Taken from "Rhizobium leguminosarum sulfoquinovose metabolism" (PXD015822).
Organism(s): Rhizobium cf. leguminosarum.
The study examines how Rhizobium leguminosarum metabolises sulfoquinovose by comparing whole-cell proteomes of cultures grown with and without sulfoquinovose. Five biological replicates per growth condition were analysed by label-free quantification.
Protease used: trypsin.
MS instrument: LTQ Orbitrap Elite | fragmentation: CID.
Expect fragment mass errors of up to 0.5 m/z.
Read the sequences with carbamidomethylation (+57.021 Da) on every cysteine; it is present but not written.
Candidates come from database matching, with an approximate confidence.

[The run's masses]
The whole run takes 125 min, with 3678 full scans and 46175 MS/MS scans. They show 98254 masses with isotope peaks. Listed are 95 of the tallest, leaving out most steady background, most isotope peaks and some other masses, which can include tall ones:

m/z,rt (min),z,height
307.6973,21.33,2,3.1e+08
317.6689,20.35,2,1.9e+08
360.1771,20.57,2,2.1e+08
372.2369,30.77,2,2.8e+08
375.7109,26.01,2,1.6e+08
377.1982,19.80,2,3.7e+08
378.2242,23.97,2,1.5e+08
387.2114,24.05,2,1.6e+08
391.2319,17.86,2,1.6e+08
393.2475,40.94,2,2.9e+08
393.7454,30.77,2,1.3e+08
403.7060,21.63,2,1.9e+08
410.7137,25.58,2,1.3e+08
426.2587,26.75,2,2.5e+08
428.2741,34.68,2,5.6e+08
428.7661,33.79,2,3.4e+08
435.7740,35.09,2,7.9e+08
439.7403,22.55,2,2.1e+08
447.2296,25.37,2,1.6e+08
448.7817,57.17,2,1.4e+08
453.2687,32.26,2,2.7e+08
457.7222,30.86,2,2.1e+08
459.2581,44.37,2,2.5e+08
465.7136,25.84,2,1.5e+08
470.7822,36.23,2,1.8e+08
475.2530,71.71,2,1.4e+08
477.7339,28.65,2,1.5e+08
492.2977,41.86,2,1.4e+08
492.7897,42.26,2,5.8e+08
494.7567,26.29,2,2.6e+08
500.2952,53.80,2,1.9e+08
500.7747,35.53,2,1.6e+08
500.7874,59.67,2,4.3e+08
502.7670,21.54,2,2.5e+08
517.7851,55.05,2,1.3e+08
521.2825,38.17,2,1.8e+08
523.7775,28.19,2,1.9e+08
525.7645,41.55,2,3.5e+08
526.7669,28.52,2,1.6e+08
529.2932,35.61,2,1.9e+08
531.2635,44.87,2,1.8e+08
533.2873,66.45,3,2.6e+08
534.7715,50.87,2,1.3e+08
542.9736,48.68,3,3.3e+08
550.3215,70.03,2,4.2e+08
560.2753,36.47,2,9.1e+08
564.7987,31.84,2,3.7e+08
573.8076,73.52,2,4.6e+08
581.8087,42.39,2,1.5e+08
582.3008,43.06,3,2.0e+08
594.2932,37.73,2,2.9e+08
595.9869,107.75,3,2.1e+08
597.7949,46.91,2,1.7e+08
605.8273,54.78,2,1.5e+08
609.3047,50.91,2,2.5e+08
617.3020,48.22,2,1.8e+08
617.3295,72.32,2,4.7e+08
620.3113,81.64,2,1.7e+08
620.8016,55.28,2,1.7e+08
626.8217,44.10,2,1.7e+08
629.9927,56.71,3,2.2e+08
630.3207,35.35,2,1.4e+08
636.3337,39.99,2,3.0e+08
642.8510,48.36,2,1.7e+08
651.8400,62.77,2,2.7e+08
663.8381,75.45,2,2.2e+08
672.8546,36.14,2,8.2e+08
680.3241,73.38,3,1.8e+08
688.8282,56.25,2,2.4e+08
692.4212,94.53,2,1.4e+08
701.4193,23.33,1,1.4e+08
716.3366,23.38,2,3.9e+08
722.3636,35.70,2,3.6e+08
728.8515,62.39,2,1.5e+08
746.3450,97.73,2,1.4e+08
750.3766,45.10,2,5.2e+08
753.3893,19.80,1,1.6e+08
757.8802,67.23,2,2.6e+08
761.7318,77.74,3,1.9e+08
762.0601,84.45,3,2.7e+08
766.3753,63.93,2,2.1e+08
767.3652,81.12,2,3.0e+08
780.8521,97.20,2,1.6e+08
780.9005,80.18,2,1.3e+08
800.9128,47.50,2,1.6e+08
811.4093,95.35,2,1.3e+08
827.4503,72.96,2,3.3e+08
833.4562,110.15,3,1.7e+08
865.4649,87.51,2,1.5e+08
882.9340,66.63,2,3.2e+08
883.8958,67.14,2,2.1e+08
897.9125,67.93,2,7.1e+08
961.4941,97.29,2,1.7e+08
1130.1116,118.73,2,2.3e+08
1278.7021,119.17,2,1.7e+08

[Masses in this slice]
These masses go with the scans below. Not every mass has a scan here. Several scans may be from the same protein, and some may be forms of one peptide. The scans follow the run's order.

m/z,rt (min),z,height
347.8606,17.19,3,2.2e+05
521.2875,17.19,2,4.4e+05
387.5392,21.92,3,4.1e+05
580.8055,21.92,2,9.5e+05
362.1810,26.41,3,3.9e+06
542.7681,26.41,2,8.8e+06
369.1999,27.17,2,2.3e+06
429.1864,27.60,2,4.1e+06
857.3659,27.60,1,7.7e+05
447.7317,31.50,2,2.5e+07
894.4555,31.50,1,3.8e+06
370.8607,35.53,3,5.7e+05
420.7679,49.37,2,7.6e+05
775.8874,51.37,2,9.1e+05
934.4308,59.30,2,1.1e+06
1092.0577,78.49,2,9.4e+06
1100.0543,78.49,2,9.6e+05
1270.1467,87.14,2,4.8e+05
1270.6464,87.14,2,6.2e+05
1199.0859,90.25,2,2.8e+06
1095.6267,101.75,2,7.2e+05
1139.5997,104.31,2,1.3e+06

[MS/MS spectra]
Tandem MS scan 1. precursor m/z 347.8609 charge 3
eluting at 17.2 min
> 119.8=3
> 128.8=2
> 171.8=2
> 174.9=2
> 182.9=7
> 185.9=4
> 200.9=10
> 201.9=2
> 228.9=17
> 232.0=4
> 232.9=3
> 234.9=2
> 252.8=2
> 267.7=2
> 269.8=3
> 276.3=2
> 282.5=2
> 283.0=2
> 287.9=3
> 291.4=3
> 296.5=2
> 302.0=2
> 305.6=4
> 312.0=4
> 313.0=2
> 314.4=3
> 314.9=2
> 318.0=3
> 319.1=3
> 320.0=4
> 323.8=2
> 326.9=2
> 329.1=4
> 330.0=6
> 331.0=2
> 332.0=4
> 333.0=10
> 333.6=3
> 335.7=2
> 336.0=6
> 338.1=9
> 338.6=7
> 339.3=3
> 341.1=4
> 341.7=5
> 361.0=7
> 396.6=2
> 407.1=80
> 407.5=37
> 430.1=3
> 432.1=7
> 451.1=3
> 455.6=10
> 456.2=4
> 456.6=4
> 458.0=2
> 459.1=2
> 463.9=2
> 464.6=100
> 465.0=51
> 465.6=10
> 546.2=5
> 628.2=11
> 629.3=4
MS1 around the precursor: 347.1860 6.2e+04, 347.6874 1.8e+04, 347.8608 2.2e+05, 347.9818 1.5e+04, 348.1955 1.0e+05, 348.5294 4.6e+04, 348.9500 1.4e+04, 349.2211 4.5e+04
First choice: LDGKPVAEGR
How sure: 98%
Source protein: Uronate isomerase (uxaC, A0A7Y2W8P6, Rhizobium laguerreae)
Ion assignments: 464.6 = y9^2, 407.1 = y8^2, 228.9 = b2, 628.2 = y6, 455.6 = y9-18^2, 200.9 = a2, 432.1 = y4, 361.0 = y3, 232.0 = y2, 629.3 = y6 isotope, 174.9 = y1

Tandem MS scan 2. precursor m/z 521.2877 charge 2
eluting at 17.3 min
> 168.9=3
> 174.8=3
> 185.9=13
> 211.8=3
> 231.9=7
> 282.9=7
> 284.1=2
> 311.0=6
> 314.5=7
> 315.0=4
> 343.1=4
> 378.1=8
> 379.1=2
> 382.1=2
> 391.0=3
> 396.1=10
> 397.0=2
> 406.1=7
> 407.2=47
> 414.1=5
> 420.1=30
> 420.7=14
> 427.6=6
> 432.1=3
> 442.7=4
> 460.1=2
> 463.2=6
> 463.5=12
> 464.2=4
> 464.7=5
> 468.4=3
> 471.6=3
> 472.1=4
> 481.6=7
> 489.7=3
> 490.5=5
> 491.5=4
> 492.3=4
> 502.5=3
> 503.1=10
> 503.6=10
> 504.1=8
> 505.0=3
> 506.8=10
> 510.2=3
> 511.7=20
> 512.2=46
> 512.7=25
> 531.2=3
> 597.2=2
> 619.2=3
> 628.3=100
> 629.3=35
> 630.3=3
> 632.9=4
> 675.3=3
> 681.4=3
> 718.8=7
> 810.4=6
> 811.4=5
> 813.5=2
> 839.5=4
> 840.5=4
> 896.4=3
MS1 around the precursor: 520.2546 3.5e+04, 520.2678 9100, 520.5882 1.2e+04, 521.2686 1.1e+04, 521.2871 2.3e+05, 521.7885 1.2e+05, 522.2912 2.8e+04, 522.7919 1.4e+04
The same neutral mass as scan 1, at another charge and at about the same time. Recurring here: scan 1's y4, y6 and y8^2.
First choice: LDGKPVAEGR
How sure: 99%
Source protein: Uronate isomerase (uxaC, A0A7Y2W8P6, Rhizobium laguerreae)
Ion assignments: 628.3 = y6, 407.2 = y8^2, 512.2 = precursor-18^2, 629.3 = y6 isotope, 396.1 = b4-18, 810.4 = b8, 343.1 = y3-18, 531.2 = y5, 432.1 = y4, 681.4 = b7, 397.0 = b4-18 isotope, 813.5 = y8

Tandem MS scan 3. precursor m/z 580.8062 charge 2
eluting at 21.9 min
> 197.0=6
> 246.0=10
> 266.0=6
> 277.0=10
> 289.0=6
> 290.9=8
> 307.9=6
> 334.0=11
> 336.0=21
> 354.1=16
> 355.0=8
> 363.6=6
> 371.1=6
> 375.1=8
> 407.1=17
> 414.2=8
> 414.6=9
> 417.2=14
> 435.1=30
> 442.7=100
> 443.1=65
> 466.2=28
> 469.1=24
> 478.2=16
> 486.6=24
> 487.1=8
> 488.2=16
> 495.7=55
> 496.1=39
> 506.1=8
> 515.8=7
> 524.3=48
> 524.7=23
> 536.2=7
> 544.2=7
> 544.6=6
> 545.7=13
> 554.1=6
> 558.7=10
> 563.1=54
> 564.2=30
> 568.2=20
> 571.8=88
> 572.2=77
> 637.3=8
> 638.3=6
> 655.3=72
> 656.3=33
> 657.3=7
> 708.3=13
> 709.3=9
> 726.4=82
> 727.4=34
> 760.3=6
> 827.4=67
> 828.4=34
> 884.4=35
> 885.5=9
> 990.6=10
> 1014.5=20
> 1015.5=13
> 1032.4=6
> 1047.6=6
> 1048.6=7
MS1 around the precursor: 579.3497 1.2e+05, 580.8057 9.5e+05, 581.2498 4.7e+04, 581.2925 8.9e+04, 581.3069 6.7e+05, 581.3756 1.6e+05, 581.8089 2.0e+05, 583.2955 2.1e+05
First choice: LGYTASVNAHK
How sure: 99%
Source protein: D-ribose ABC transporter substrate-binding protein (A4U53_16090, A0A179BW74, Rhizobium leguminosarum)
Ion assignments: 571.8 = precursor-18^2, 726.4 = y7, 655.3 = y6, 827.4 = y8, 495.7 = y9^2, 524.3 = y10^2, 828.4 = y8 isotope, 727.4 = y7 isotope, 656.3 = y6 isotope, 435.1 = b4, 469.1 = y4, 1014.5 = b10, 568.2 = y5, 407.1 = a4, 478.2 = a5, 488.2 = b5-18, 417.2 = b4-18, 708.3 = y7-18, 1015.5 = b10 isotope, 334.0 = b3, 414.2 = y8^2, 637.3 = y6-18, 506.1 = b5, 363.6 = y7^2, 266.0 = y2-18

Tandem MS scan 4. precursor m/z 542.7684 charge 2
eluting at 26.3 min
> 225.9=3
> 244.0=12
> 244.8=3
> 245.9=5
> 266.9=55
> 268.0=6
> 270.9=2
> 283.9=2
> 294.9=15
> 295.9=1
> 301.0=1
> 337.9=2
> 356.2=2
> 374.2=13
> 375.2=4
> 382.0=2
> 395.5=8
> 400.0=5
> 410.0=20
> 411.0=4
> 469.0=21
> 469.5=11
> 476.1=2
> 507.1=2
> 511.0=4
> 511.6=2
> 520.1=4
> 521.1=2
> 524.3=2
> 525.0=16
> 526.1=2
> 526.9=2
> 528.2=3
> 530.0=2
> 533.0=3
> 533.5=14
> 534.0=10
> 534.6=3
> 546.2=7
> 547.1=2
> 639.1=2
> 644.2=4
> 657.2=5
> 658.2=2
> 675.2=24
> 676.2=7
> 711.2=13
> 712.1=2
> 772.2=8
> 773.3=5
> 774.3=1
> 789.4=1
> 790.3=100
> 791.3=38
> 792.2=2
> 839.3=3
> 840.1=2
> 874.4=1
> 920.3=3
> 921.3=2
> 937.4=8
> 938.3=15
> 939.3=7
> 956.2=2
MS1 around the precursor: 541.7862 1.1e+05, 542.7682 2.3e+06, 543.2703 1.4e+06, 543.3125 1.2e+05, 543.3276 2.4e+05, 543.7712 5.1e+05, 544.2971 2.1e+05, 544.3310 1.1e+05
First choice: FFDEGDKVK
How sure: 99%
Source protein: Translation initiation factor IF-3 (infC, B5ZXR7, Rhizobium leguminosarum)
Ion assignments: 790.3 = y7, 266.9 = a2, 791.3 = y7 isotope, 675.2 = y6, 469.0 = y8^2, 410.0 = b3, 294.9 = b2, 938.3 = b8, 533.5 = precursor-18^2, 374.2 = y3, 711.2 = b6, 772.2 = y7-18, 937.4 = y8, 395.5 = y7^2, 939.3 = b8 isotope, 546.2 = y5, 676.2 = y6 isotope, 245.9 = y2, 657.2 = y6-18, 411.0 = b3 isotope, 375.2 = y3 isotope, 839.3 = b7, 528.2 = y5-18, 840.1 = b7 isotope, 712.1 = b6 isotope, 547.1 = y5 isotope

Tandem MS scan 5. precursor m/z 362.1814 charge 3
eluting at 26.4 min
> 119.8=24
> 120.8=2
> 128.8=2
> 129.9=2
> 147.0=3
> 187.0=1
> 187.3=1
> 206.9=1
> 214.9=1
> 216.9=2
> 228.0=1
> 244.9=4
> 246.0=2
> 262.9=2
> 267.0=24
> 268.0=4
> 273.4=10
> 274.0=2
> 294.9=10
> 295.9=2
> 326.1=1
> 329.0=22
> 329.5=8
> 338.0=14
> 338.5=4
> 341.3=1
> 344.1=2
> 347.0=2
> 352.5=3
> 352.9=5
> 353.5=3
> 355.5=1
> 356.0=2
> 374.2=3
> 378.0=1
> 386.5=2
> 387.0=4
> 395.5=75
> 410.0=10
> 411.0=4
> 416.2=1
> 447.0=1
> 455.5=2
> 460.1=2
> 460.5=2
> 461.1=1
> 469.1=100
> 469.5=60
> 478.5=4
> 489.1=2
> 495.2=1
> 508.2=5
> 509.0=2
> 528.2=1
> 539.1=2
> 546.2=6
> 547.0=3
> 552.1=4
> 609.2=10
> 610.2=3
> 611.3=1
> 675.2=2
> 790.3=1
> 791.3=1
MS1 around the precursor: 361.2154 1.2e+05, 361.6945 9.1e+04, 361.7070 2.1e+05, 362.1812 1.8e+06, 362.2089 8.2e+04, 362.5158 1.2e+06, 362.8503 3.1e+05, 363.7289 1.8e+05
The same neutral mass as scan 4, in a different charge state and at about the same time. The peaks in common include that scan's b2, b3, y3, y5, y6, y7^2 and y8^2.
First choice: FFDEGDKVK
How sure: 99%
Source protein: Translation initiation factor IF-3 (infC, B5ZXR7, Rhizobium leguminosarum)
Ion assignments: 469.1 = y8^2, 395.5 = y7^2, 119.8 = imm F, 267.0 = a2, 329.0 = y6-18^2, 338.0 = y6^2, 294.9 = b2, 410.0 = b3, 273.4 = y5^2, 546.2 = y5, 147.0 = y1, 374.2 = y3, 547.0 = y5 isotope, 675.2 = y6, 489.1 = y4, 347.0 = b6-18^2

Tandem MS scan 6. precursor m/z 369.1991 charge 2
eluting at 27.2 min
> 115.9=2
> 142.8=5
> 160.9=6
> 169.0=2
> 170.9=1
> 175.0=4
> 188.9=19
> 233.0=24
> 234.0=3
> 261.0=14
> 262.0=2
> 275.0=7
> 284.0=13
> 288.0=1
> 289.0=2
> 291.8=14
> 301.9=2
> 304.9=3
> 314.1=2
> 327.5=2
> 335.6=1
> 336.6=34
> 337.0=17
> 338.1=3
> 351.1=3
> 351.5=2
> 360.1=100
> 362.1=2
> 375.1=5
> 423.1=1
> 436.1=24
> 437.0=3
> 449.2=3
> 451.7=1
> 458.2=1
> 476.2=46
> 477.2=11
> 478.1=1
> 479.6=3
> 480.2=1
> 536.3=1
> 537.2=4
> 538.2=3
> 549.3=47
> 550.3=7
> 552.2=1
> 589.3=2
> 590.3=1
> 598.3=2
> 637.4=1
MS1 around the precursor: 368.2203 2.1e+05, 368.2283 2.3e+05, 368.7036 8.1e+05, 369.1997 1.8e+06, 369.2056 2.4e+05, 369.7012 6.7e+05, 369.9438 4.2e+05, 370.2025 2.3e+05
First choice: no confident match

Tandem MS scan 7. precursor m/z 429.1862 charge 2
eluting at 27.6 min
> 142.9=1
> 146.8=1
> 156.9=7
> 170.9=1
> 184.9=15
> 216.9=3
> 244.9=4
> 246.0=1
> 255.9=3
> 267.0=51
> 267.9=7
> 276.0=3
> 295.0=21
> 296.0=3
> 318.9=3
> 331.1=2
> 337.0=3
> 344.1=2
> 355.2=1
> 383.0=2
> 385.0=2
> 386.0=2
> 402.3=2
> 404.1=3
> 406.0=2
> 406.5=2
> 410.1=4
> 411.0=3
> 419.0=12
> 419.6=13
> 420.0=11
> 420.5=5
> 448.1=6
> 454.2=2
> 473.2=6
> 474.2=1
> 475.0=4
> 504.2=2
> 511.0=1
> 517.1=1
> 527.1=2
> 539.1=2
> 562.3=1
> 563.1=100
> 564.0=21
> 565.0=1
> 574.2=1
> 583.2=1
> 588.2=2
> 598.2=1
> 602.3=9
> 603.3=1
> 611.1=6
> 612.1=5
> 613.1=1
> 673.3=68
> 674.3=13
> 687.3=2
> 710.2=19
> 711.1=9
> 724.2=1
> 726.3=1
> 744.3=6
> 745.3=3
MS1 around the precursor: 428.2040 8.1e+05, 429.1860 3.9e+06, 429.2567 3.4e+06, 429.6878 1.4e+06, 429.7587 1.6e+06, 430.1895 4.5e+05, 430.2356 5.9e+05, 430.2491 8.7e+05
Compared with scan 4, this peptide measures about 227.16 Da lighter. Recurring here: that scan's b2 and b3. Shifted by that mass: scan 4's y6 to 448.1 (y4 here), y7 to 563.1 (y5 here), y8 to 710.2 (y6 here).
First choice: FFDEGDK
How sure: 95%
Source protein: Translation initiation factor IF-3 (infC, B5ZXR7, Rhizobium leguminosarum)
Ion assignments: 563.1 = y5, 267.0 = a2, 295.0 = b2, 564.0 = y5 isotope, 710.2 = y6, 448.1 = y4, 410.1 = b3, 244.9 = y2-17

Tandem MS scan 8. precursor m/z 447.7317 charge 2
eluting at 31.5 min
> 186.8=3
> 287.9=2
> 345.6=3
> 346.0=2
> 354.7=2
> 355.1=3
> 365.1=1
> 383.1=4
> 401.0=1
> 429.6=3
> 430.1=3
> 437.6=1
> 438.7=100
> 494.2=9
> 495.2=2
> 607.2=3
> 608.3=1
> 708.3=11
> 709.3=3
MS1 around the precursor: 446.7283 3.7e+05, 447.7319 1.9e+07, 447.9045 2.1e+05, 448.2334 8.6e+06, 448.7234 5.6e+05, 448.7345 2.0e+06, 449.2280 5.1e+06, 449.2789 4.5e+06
First choice: ADTIEFAK
How sure: 99%
Source protein: a variant or close relative of Translation initiation factor IF-3 (infC, B5ZXR7, Rhizobium leguminosarum)
Ion assignments: 438.7 = precursor-18^2, 708.3 = y6, 494.2 = y4, 383.1 = b4-18, 345.6 = y6-18^2, 607.2 = y5, 186.8 = b2, 709.3 = y6 isotope, 354.7 = y6^2, 495.2 = y4 isotope, 365.1 = y3, 608.3 = y5 isotope, 401.0 = b4

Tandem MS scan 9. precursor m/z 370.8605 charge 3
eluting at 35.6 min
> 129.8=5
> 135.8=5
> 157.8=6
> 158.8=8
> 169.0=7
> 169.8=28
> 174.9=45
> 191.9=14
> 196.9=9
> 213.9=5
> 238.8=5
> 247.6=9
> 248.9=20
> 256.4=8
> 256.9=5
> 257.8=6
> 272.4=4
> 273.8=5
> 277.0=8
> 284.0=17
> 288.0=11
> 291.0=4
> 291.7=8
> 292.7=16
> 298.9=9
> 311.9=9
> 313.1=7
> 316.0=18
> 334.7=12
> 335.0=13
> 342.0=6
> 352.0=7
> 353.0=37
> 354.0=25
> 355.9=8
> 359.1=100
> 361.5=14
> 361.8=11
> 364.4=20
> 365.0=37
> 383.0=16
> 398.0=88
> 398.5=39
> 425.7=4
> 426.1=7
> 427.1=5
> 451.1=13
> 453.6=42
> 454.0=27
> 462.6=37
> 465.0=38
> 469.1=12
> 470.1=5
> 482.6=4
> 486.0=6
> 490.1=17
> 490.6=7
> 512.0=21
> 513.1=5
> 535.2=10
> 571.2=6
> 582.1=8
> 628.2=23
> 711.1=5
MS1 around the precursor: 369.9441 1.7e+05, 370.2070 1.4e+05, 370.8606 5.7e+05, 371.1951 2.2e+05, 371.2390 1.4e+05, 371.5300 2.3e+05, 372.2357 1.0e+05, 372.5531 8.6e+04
First choice: WEGLIEAHR
How sure: 99%
Source protein: Uronate isomerase (uxaC, A0A7Y2W8P6, Rhizobium laguerreae)
Ion assignments: 398.0 = y7^2, 174.9 = y1, 462.6 = y8^2, 512.0 = y4, 364.4 = b6^2, 316.0 = b2, 383.0 = y3, 191.9 = y3^2, 469.1 = b8^2, 288.0 = a2, 311.9 = y2, 256.4 = y4^2, 486.0 = b4, 513.1 = y4 isotope

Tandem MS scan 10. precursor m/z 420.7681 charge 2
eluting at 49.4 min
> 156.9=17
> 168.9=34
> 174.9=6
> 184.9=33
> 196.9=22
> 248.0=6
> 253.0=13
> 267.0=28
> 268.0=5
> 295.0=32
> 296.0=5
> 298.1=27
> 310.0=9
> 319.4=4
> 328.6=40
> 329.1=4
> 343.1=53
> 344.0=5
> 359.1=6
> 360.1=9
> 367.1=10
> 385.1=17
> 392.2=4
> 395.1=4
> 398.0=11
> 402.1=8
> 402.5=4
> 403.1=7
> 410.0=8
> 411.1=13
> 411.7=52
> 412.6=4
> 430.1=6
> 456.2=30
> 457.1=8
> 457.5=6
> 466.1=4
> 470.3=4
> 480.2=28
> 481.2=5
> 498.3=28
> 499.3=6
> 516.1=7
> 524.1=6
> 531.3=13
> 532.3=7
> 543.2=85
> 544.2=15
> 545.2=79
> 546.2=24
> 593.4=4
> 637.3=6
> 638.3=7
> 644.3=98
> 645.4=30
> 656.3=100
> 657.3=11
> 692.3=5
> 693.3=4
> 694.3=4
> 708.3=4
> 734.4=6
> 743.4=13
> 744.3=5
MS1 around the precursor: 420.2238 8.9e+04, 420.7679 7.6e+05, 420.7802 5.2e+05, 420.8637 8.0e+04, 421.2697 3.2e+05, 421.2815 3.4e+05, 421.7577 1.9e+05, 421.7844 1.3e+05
First choice: ALLSIPAR
How sure: 98%
Source protein: Uronate isomerase (uxaC, A0A7Y2W8P6, Rhizobium laguerreae)
Ion assignments: 656.3 = y6, 543.2 = y5, 343.1 = y3, 411.7 = precursor-18^2, 328.6 = y6^2, 184.9 = b2, 456.2 = y4, 498.3 = b5, 480.2 = b5-18, 298.1 = b3, 156.9 = y1-18 or a2, 385.1 = b4, 544.2 = y5 isotope, 657.3 = y6 isotope, 367.1 = b4-18, 457.1 = y4 isotope, 174.9 = y1, 499.3 = b5 isotope, 481.2 = b5-18 isotope, 470.3 = a5

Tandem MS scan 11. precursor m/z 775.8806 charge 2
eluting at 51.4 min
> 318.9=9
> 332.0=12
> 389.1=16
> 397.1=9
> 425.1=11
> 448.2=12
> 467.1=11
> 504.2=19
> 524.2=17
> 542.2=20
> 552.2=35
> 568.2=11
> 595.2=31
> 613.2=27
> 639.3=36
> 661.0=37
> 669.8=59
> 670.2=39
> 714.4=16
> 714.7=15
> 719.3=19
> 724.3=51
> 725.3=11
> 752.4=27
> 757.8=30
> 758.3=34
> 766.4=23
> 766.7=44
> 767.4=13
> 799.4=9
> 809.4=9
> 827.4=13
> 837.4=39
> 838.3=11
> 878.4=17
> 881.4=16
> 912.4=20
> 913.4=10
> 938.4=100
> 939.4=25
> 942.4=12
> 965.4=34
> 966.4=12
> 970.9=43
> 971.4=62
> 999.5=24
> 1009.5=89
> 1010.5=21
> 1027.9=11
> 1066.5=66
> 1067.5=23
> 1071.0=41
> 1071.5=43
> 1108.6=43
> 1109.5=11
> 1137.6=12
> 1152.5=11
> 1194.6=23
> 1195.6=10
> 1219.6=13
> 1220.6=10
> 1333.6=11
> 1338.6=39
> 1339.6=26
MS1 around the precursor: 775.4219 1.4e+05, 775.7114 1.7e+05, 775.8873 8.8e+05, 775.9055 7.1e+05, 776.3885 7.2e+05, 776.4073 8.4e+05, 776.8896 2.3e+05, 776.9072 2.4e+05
First choice: EAEIVAGELSYGNAK
How sure: 90%
Source protein: Uronate isomerase (uxaC, A0A7Y2W8P6, Rhizobium laguerreae)
Ion assignments: 938.4 = y9, 1009.5 = y10, 766.7 = precursor-18^2, 1108.6 = y11, 670.2 = b7, 639.3 = y6, 552.2 = y5, 595.2 = b6-18, 613.2 = b6, 752.4 = y7, 939.4 = y9 isotope, 999.5 = b10, 1010.5 = y10 isotope, 912.4 = b9, 542.2 = b5, 524.2 = b5-18, 881.4 = y8, 389.1 = y4, 1219.6 = b12, 332.0 = y3, 425.1 = b4-18, 1109.5 = y11 isotope, 1333.6 = b13 or y13-17, 913.4 = b9 isotope, 1220.6 = b12 isotope, 799.4 = b8

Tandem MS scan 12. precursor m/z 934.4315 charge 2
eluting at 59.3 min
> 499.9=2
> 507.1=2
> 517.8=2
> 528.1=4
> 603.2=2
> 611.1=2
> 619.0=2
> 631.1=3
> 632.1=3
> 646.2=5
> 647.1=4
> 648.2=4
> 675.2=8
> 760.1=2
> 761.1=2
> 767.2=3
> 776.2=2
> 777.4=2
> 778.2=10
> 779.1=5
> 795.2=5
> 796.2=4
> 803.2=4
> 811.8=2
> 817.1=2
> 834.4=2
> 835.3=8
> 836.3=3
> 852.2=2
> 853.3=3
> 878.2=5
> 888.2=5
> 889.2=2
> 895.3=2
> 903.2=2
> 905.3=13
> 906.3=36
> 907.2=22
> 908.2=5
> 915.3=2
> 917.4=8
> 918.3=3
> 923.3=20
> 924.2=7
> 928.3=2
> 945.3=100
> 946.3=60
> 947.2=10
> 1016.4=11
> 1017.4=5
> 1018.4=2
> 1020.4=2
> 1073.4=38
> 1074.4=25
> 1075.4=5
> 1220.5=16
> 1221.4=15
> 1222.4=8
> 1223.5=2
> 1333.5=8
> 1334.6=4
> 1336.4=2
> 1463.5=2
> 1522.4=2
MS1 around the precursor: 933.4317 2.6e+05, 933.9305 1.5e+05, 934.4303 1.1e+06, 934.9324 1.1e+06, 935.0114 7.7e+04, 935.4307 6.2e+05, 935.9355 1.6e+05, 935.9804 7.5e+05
First choice: GNYAELFGAPSDNNAATR
How sure: 99%
Source protein: D-ribose ABC transporter substrate-binding protein (A4U53_16090, A0A179BW74, Rhizobium leguminosarum)
Ion assignments: 945.3 = y9, 946.3 = y9 isotope, 1073.4 = y11, 906.3 = y17^2 or b9-17, 1074.4 = y11 isotope, 923.3 = b9, 1220.5 = y12, 1221.4 = y12 isotope, 905.3 = b9-18, 1016.4 = y10, 778.2 = b7-17, 1333.5 = y13, 835.3 = b8-17, 924.2 = b9 isotope, 1017.4 = y10 isotope, 779.1 = b7-17 isotope, 795.2 = b7, 646.2 = y6, 1334.6 = y13 isotope, 648.2 = b6, 836.3 = b8-17 isotope, 631.1 = b6-17, 507.1 = a5, 852.2 = b8, 1336.4 = b13, 1020.4 = b10, 895.3 = a9

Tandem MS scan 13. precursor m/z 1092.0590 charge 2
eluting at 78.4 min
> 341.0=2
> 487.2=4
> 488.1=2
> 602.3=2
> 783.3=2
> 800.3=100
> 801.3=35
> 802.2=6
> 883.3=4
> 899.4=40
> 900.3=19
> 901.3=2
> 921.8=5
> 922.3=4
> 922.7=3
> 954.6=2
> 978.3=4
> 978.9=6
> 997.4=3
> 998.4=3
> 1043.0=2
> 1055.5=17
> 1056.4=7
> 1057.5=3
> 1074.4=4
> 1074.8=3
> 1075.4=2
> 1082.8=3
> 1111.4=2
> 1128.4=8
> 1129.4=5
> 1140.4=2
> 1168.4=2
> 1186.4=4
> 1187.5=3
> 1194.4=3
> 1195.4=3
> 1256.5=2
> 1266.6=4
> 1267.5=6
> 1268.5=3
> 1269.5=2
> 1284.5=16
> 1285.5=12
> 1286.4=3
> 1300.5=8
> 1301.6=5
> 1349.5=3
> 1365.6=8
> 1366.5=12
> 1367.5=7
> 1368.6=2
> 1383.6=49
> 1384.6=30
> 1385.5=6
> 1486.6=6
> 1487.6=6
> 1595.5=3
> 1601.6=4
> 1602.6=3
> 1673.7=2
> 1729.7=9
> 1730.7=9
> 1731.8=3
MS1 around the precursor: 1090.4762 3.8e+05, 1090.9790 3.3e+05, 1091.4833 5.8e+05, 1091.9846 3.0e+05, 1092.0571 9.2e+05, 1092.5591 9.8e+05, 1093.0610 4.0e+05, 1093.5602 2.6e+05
First choice: VQLIGADGENMGVVPTDQALR
How sure: 99%
Source protein: Translation initiation factor IF-3 (infC, B5ZXR7, Rhizobium leguminosarum)
Ion assignments: 800.3 = y7, 1383.6 = b14, 899.4 = y8, 801.3 = y7 isotope, 1384.6 = b14 isotope, 900.3 = y8 isotope, 1055.5 = y10, 1284.5 = b13, 1366.5 = b14-17, 1285.5 = b13 isotope, 1730.7 = y17 isotope, 1729.7 = y17, 1300.5 = y12, 1365.6 = b14-18, 1128.4 = b11, 1056.4 = y10 isotope, 1367.5 = b14-17 isotope, 1487.6 = y14 isotope, 1267.5 = b13-17, 1486.6 = y14, 921.8 = y18^2, 1129.4 = b11 isotope, 1301.6 = y12 isotope, 1186.4 = y11, 1601.6 = y15, 1266.6 = b13-18, 487.2 = y4, 883.3 = b9, 978.3 = y19^2, 1268.5 = b13-17 isotope, 1602.6 = y15 isotope, 997.4 = b10, 1187.5 = y11 isotope, 998.4 = y9, 1256.5 = a13, 602.3 = y5, 783.3 = y7-17, 1111.4 = b11-17

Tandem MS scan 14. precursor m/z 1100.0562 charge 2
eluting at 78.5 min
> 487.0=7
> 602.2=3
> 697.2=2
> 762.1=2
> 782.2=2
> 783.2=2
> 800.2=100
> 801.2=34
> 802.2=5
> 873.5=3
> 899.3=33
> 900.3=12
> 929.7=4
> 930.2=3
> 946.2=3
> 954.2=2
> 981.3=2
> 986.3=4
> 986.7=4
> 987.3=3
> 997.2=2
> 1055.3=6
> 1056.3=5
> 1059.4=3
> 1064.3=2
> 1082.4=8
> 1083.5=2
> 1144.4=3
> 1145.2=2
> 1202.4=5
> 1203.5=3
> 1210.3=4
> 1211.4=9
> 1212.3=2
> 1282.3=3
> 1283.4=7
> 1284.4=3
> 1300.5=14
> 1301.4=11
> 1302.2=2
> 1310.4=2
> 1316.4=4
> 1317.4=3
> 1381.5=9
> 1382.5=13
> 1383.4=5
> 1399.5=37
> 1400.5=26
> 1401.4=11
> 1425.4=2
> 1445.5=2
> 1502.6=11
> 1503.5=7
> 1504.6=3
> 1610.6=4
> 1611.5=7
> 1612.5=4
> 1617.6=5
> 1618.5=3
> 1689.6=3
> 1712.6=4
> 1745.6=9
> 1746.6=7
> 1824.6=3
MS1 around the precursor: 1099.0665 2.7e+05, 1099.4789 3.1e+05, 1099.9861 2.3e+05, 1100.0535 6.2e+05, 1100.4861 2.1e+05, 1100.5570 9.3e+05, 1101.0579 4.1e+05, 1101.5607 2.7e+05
Compared with scan 13, this peptide measures about 15.99 Da heavier. Recurring here: scan 13's b10, y4, y5, y7, y8 and y10. Moved by the same mass: scan 13's b11 to 1144.4, b13 to 1300.5, b14 to 1399.5, y11 to 1202.4, y12 to 1316.4.
First choice: VQLIGADGENM[Oxidation]GVVPTDQALR
How sure: 99%
Source protein: Translation initiation factor IF-3 (infC, B5ZXR7, Rhizobium leguminosarum)
Ion assignments: 800.2 = y7, 1399.5 = b14, 801.2 = y7 isotope, 899.3 = y8, 1400.5 = b14 isotope, 1300.5 = b13, 1382.5 = b14-17, 900.3 = y8 isotope, 1301.4 = b13 isotope, 1502.6 = y14, 1381.5 = b14-18, 1745.6 = y17, 1283.4 = b13-17, 1503.5 = y14 isotope, 1746.6 = y17 isotope, 487.0 = y4, 1055.3 = y10, 1383.4 = b14-17 isotope, 1617.6 = y15, 1202.4 = y11, 1056.3 = y10 isotope, 1316.4 = y12, 929.7 = y18^2, 986.3 = y19^2, 1712.6 = b17, 1618.5 = y15 isotope, 1284.4 = b13-17 isotope, 1144.4 = b11, 602.2 = y5, 1317.4 = y12 isotope, 1203.5 = y11 isotope, 782.2 = y7-18, 981.3 = y9-17, 1445.5 = y13, 697.2 = b7, 997.2 = b10

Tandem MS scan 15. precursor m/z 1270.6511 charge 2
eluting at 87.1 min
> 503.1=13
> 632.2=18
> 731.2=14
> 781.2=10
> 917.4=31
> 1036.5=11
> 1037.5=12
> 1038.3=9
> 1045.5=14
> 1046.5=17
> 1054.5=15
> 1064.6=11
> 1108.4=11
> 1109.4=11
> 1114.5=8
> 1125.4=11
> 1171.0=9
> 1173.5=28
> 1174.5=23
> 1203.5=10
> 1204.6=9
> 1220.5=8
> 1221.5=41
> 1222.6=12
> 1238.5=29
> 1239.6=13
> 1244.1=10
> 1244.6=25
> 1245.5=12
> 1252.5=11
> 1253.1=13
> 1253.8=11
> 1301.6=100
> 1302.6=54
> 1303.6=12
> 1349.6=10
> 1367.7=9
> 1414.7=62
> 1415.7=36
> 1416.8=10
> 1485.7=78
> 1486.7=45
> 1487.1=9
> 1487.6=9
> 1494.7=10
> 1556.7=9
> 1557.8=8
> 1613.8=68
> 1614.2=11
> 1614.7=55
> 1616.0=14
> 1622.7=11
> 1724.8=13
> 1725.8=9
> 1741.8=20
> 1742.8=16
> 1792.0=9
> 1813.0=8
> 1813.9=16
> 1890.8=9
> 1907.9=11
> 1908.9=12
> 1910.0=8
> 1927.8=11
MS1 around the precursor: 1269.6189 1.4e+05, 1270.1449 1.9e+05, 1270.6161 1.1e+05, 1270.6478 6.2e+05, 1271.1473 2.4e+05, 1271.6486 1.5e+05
First choice: AQLVSNNAQGAALGAQQWVEAIGDK selected as M+1
How sure: 98%
Source protein: D-ribose ABC transporter substrate-binding protein (A4U53_16090, A0A179BW74, Rhizobium leguminosarum)
Ion assignments: 1301.6 = y12, 1485.7 = y14, 1613.8 = y16, 1414.7 = y13, 1302.6 = y12 isotope, 1486.7 = y14 isotope, 1221.5 = b13-17, 1415.7 = y13 isotope, 917.4 = y8, 1238.5 = b13, 1173.5 = y10, 1244.6 = y11, 1174.5 = y10 isotope, 1741.8 = y17, 632.2 = y6, 1742.8 = y17 isotope, 1054.5 = b11, 731.2 = y7, 1045.5 = y9, 503.1 = y5, 1724.8 = y17-17, 1239.6 = b13 isotope, 1037.5 = b11-17, 1222.6 = b13-17 isotope, 1245.5 = y11 isotope, 1907.9 = b19, 1108.4 = b12-17, 1064.6 = y21^2, 1125.4 = b12, 1036.5 = b11-18, 1622.7 = b17, 1494.7 = b16, 781.2 = b8-17, 1349.6 = b15-17, 1890.8 = b19-17, 1556.7 = y15, 1725.8 = y17-17 isotope, 1220.5 = b13-18, 1557.8 = y15 isotope, 1813.0 = y18, 1114.5 = y22^2

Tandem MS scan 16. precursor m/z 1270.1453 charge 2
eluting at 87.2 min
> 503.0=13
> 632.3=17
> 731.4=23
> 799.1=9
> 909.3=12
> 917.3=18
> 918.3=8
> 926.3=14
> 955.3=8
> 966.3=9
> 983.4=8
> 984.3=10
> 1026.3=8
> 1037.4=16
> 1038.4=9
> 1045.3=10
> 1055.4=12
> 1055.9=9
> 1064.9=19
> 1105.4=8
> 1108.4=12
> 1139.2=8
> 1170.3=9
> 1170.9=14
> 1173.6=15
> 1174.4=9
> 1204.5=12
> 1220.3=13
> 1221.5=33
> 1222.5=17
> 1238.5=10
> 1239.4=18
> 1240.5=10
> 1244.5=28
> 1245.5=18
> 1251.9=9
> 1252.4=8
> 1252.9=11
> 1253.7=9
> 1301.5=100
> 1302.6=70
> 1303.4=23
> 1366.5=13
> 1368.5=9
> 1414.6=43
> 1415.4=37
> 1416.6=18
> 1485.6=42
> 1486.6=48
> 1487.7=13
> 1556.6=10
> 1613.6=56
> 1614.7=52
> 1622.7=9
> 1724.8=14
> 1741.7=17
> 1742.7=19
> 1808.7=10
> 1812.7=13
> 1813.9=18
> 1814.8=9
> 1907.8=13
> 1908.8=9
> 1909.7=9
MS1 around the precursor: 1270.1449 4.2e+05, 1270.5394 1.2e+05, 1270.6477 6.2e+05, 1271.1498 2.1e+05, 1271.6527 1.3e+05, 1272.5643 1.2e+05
First choice: AQLVSNNAQGAALGAQQWVEAIGDK
How sure: 99%
Source protein: D-ribose ABC transporter substrate-binding protein (A4U53_16090, A0A179BW74, Rhizobium leguminosarum)
Ion assignments: 1301.5 = y12, 1302.6 = y12 isotope, 1613.6 = y16, 1614.7 = y16 isotope, 1486.6 = y14 isotope, 1414.6 = y13, 1485.6 = y14, 1221.5 = b13-17, 1244.5 = y11, 731.4 = y7, 1064.9 = y21^2, 1742.7 = y17 isotope, 1245.5 = y11 isotope, 1813.9 = y18 isotope, 917.3 = y8, 1222.5 = b13-17 isotope, 632.3 = y6, 1741.7 = y17, 1037.4 = b11-17, 1173.6 = y10, 926.3 = b9, 1812.7 = y18, 1366.5 = b15, 1907.8 = b19, 909.3 = b9-17, 1108.4 = b12-17, 1238.5 = b13, 1808.7 = b18, 1556.6 = y15, 1045.3 = y9, 1038.4 = b11-17 isotope, 1174.4 = y10 isotope, 966.3 = b10-17, 1908.8 = b19 isotope, 1622.7 = b17, 918.3 = y8 isotope, 983.4 = b10, 1026.3 = a11

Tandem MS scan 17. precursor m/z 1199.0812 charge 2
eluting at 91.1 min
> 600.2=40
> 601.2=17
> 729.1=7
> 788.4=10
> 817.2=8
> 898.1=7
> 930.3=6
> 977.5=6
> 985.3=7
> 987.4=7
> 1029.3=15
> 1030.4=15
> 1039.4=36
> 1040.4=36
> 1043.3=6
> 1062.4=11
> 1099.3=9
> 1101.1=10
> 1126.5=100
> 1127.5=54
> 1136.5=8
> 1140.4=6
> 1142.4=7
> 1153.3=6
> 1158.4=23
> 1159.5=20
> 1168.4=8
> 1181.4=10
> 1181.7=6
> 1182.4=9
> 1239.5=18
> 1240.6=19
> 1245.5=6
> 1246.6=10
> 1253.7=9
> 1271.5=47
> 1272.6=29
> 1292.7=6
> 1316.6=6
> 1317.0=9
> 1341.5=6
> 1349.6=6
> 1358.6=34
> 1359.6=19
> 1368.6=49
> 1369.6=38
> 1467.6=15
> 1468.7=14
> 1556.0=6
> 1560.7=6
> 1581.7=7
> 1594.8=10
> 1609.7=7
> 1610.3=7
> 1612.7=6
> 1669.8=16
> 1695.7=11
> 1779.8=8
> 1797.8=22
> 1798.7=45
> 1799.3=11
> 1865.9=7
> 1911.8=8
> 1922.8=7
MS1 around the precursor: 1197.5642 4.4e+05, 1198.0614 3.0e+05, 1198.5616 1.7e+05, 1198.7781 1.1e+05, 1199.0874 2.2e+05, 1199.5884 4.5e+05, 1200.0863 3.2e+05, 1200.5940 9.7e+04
First choice: MAEEAGLDLVEISPNVEPPVCK
How sure: 90%
Source protein: Translation initiation factor IF-3 (infC, B5ZXR7, Rhizobium leguminosarum)
Ion assignments: 1126.5 = y10, 1127.5 = y10 isotope, 1368.6 = y12, 1271.5 = b12, 600.2 = y5, 1369.6 = y12 isotope, 1039.4 = y9, 1358.6 = b13, 1272.6 = b12 isotope, 1158.4 = b11, 1797.8 = b17, 1159.5 = b11 isotope, 1359.6 = b13 isotope, 1239.5 = y11, 601.2 = y5 isotope, 1029.3 = b10, 1467.6 = y13, 1468.7 = y13 isotope, 1695.7 = y15, 1253.7 = b12-18, 817.2 = b8, 1779.8 = b17-18, 1865.9 = y17, 1140.4 = b11-18, 1341.5 = b13-17, 930.3 = b9

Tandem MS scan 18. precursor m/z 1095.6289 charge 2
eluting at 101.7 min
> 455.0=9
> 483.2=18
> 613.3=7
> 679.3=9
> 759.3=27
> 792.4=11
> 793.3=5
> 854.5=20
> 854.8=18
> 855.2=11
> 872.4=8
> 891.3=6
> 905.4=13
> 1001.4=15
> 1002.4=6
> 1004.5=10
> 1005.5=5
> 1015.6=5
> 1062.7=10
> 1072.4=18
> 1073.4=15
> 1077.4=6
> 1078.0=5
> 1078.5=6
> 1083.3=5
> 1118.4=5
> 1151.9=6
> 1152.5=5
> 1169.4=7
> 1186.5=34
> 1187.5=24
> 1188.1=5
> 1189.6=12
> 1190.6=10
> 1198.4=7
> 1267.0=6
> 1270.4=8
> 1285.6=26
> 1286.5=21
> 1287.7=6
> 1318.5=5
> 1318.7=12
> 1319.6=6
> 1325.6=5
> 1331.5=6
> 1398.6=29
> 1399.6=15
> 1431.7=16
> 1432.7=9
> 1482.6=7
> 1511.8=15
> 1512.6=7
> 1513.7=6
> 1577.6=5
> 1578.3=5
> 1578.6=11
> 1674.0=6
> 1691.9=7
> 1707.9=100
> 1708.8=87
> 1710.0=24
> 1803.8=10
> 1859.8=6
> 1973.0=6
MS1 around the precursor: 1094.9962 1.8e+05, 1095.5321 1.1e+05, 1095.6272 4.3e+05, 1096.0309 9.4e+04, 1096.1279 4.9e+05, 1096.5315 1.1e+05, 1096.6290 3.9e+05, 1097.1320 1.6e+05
First choice: AVAAGIPVILVNAEINQEGLAK
How sure: 50%
Close rivals: AVAAGIPVLLVNAEINQEGLAK 50%
Source protein: D-ribose ABC transporter substrate-binding protein (A4U53_16090, A0A179BW74, Rhizobium leguminosarum)
Ion assignments for the first candidate: 1707.9 = y16, 1708.8 = y16 isotope, 1186.5 = y11, 1398.6 = y13, 759.3 = y7, 1285.6 = y12, 1187.5 = y11 isotope, 1286.5 = y12 isotope, 854.5 = y16^2, 483.2 = b6, 1072.4 = y10, 1431.7 = b15, 1511.8 = y14, 1399.6 = y13 isotope, 1001.4 = y9, 1073.4 = y10 isotope, 905.4 = b10, 1189.6 = b13, 1318.7 = b14, 792.4 = b9, 1190.6 = b13 isotope, 1803.8 = y17-17, 1004.5 = b11, 1432.7 = b15 isotope, 679.3 = b8, 872.4 = y8, 1169.4 = y11-17, 1512.6 = y14 isotope, 1319.6 = b14 isotope, 1859.8 = b19, 1973.0 = b20, 1002.4 = y9 isotope, 1674.0 = b17, 1005.5 = b11 isotope, 793.3 = b9 isotope

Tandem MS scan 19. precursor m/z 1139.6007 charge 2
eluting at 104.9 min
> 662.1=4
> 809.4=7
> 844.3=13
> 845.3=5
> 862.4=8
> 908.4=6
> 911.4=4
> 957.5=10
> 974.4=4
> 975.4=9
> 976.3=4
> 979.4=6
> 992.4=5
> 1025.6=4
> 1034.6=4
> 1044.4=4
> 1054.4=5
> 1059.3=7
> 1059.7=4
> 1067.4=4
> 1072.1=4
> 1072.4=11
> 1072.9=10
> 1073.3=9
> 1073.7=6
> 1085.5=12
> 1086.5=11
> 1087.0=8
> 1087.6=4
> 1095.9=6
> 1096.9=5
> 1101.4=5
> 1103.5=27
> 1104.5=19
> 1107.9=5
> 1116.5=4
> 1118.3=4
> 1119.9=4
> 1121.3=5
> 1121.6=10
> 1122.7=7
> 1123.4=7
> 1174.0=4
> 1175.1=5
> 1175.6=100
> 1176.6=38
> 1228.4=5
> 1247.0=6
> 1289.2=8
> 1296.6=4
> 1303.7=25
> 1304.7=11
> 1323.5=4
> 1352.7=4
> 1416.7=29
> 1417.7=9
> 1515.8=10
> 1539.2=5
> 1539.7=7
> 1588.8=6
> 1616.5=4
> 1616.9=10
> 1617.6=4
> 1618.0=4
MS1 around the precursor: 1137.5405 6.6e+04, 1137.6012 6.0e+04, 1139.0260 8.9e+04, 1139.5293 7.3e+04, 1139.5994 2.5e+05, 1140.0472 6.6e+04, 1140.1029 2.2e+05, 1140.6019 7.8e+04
First choice: AGELQYTVLQPVAVFSEEAVK
How sure: 99%
Source protein: D-ribose ABC transporter substrate-binding protein (A4U53_16090, A0A179BW74, Rhizobium leguminosarum)
Ion assignments: 1175.6 = y11, 1176.6 = y11 isotope, 1416.7 = y13, 1103.5 = b10, 1303.7 = y12, 1104.5 = b10 isotope, 844.3 = b8-18, 1085.5 = b10-18, 1304.7 = y12 isotope, 1515.8 = y14, 957.5 = b9-18, 1616.9 = y15 or b15, 1417.7 = y13 isotope, 975.4 = b9, 862.4 = b8, 809.4 = y7, 1588.8 = a15, 908.4 = y8, 979.4 = y9, 1352.7 = b13-18, 976.3 = b9 isotope

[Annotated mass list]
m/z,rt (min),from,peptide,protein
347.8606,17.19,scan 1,LDGKPVAEGR,uxaC
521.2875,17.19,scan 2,LDGKPVAEGR,uxaC
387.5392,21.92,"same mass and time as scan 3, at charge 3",LGYTASVNAHK,D-ribose ABC transporter substrate-binding protein (A0A179BW74)
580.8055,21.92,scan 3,LGYTASVNAHK,D-ribose ABC transporter substrate-binding protein (A0A179BW74)
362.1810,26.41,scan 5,FFDEGDKVK,infC
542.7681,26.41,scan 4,FFDEGDKVK,infC
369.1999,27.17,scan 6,unknown,-
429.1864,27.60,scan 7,FFDEGDK,infC
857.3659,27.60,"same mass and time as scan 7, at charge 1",FFDEGDK,infC
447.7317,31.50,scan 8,ADTIEFAK,a variant or close relative of infC
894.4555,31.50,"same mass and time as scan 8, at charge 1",ADTIEFAK,a variant or close relative of infC
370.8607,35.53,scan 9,WEGLIEAHR,uxaC
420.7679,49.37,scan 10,ALLSIPAR,uxaC
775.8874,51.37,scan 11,EAEIVAGELSYGNAK,uxaC
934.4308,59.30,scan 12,GNYAELFGAPSDNNAATR,D-ribose ABC transporter substrate-binding protein (A0A179BW74)
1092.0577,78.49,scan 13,VQLIGADGENMGVVPTDQALR,infC
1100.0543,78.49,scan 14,VQLIGADGENM[Oxidation]GVVPTDQALR,infC
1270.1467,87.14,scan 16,AQLVSNNAQGAALGAQQWVEAIGDK,D-ribose ABC transporter substrate-binding protein (A0A179BW74)
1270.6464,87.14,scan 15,AQLVSNNAQGAALGAQQWVEAIGDK selected as M+1,D-ribose ABC transporter substrate-binding protein (A0A179BW74)
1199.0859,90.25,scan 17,MAEEAGLDLVEISPNVEPPVCK,infC
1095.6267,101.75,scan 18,AVAAGIPVILVNAEINQEGLAK (I or L uncertain),D-ribose ABC transporter substrate-binding protein (A0A179BW74)
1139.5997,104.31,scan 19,AGELQYTVLQPVAVFSEEAVK,D-ribose ABC transporter substrate-binding protein (A0A179BW74)

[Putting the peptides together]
- Scans 1, 2, 9, 10 and 11: 4 peptides of Uronate isomerase (uxaC, A0A7Y2W8P6, Rhizobium laguerreae). These scans cover residues 87-96, 227-235, 420-427 and 452-466 of its 471 residues.
- Scans 3, 12, 15, 16, 18 and 19: 5 peptides of D-ribose ABC transporter substrate-binding protein (A4U53_16090, A0A179BW74, Rhizobium leguminosarum). These scans cover residues 55-65, 103-167 and 254-274 of its 315 residues.
- Scans 4, 5, 7, 8, 13, 14 and 17: 5 peptides of Translation initiation factor IF-3 (infC, B5ZXR7, Rhizobium leguminosarum) or of its close relatives.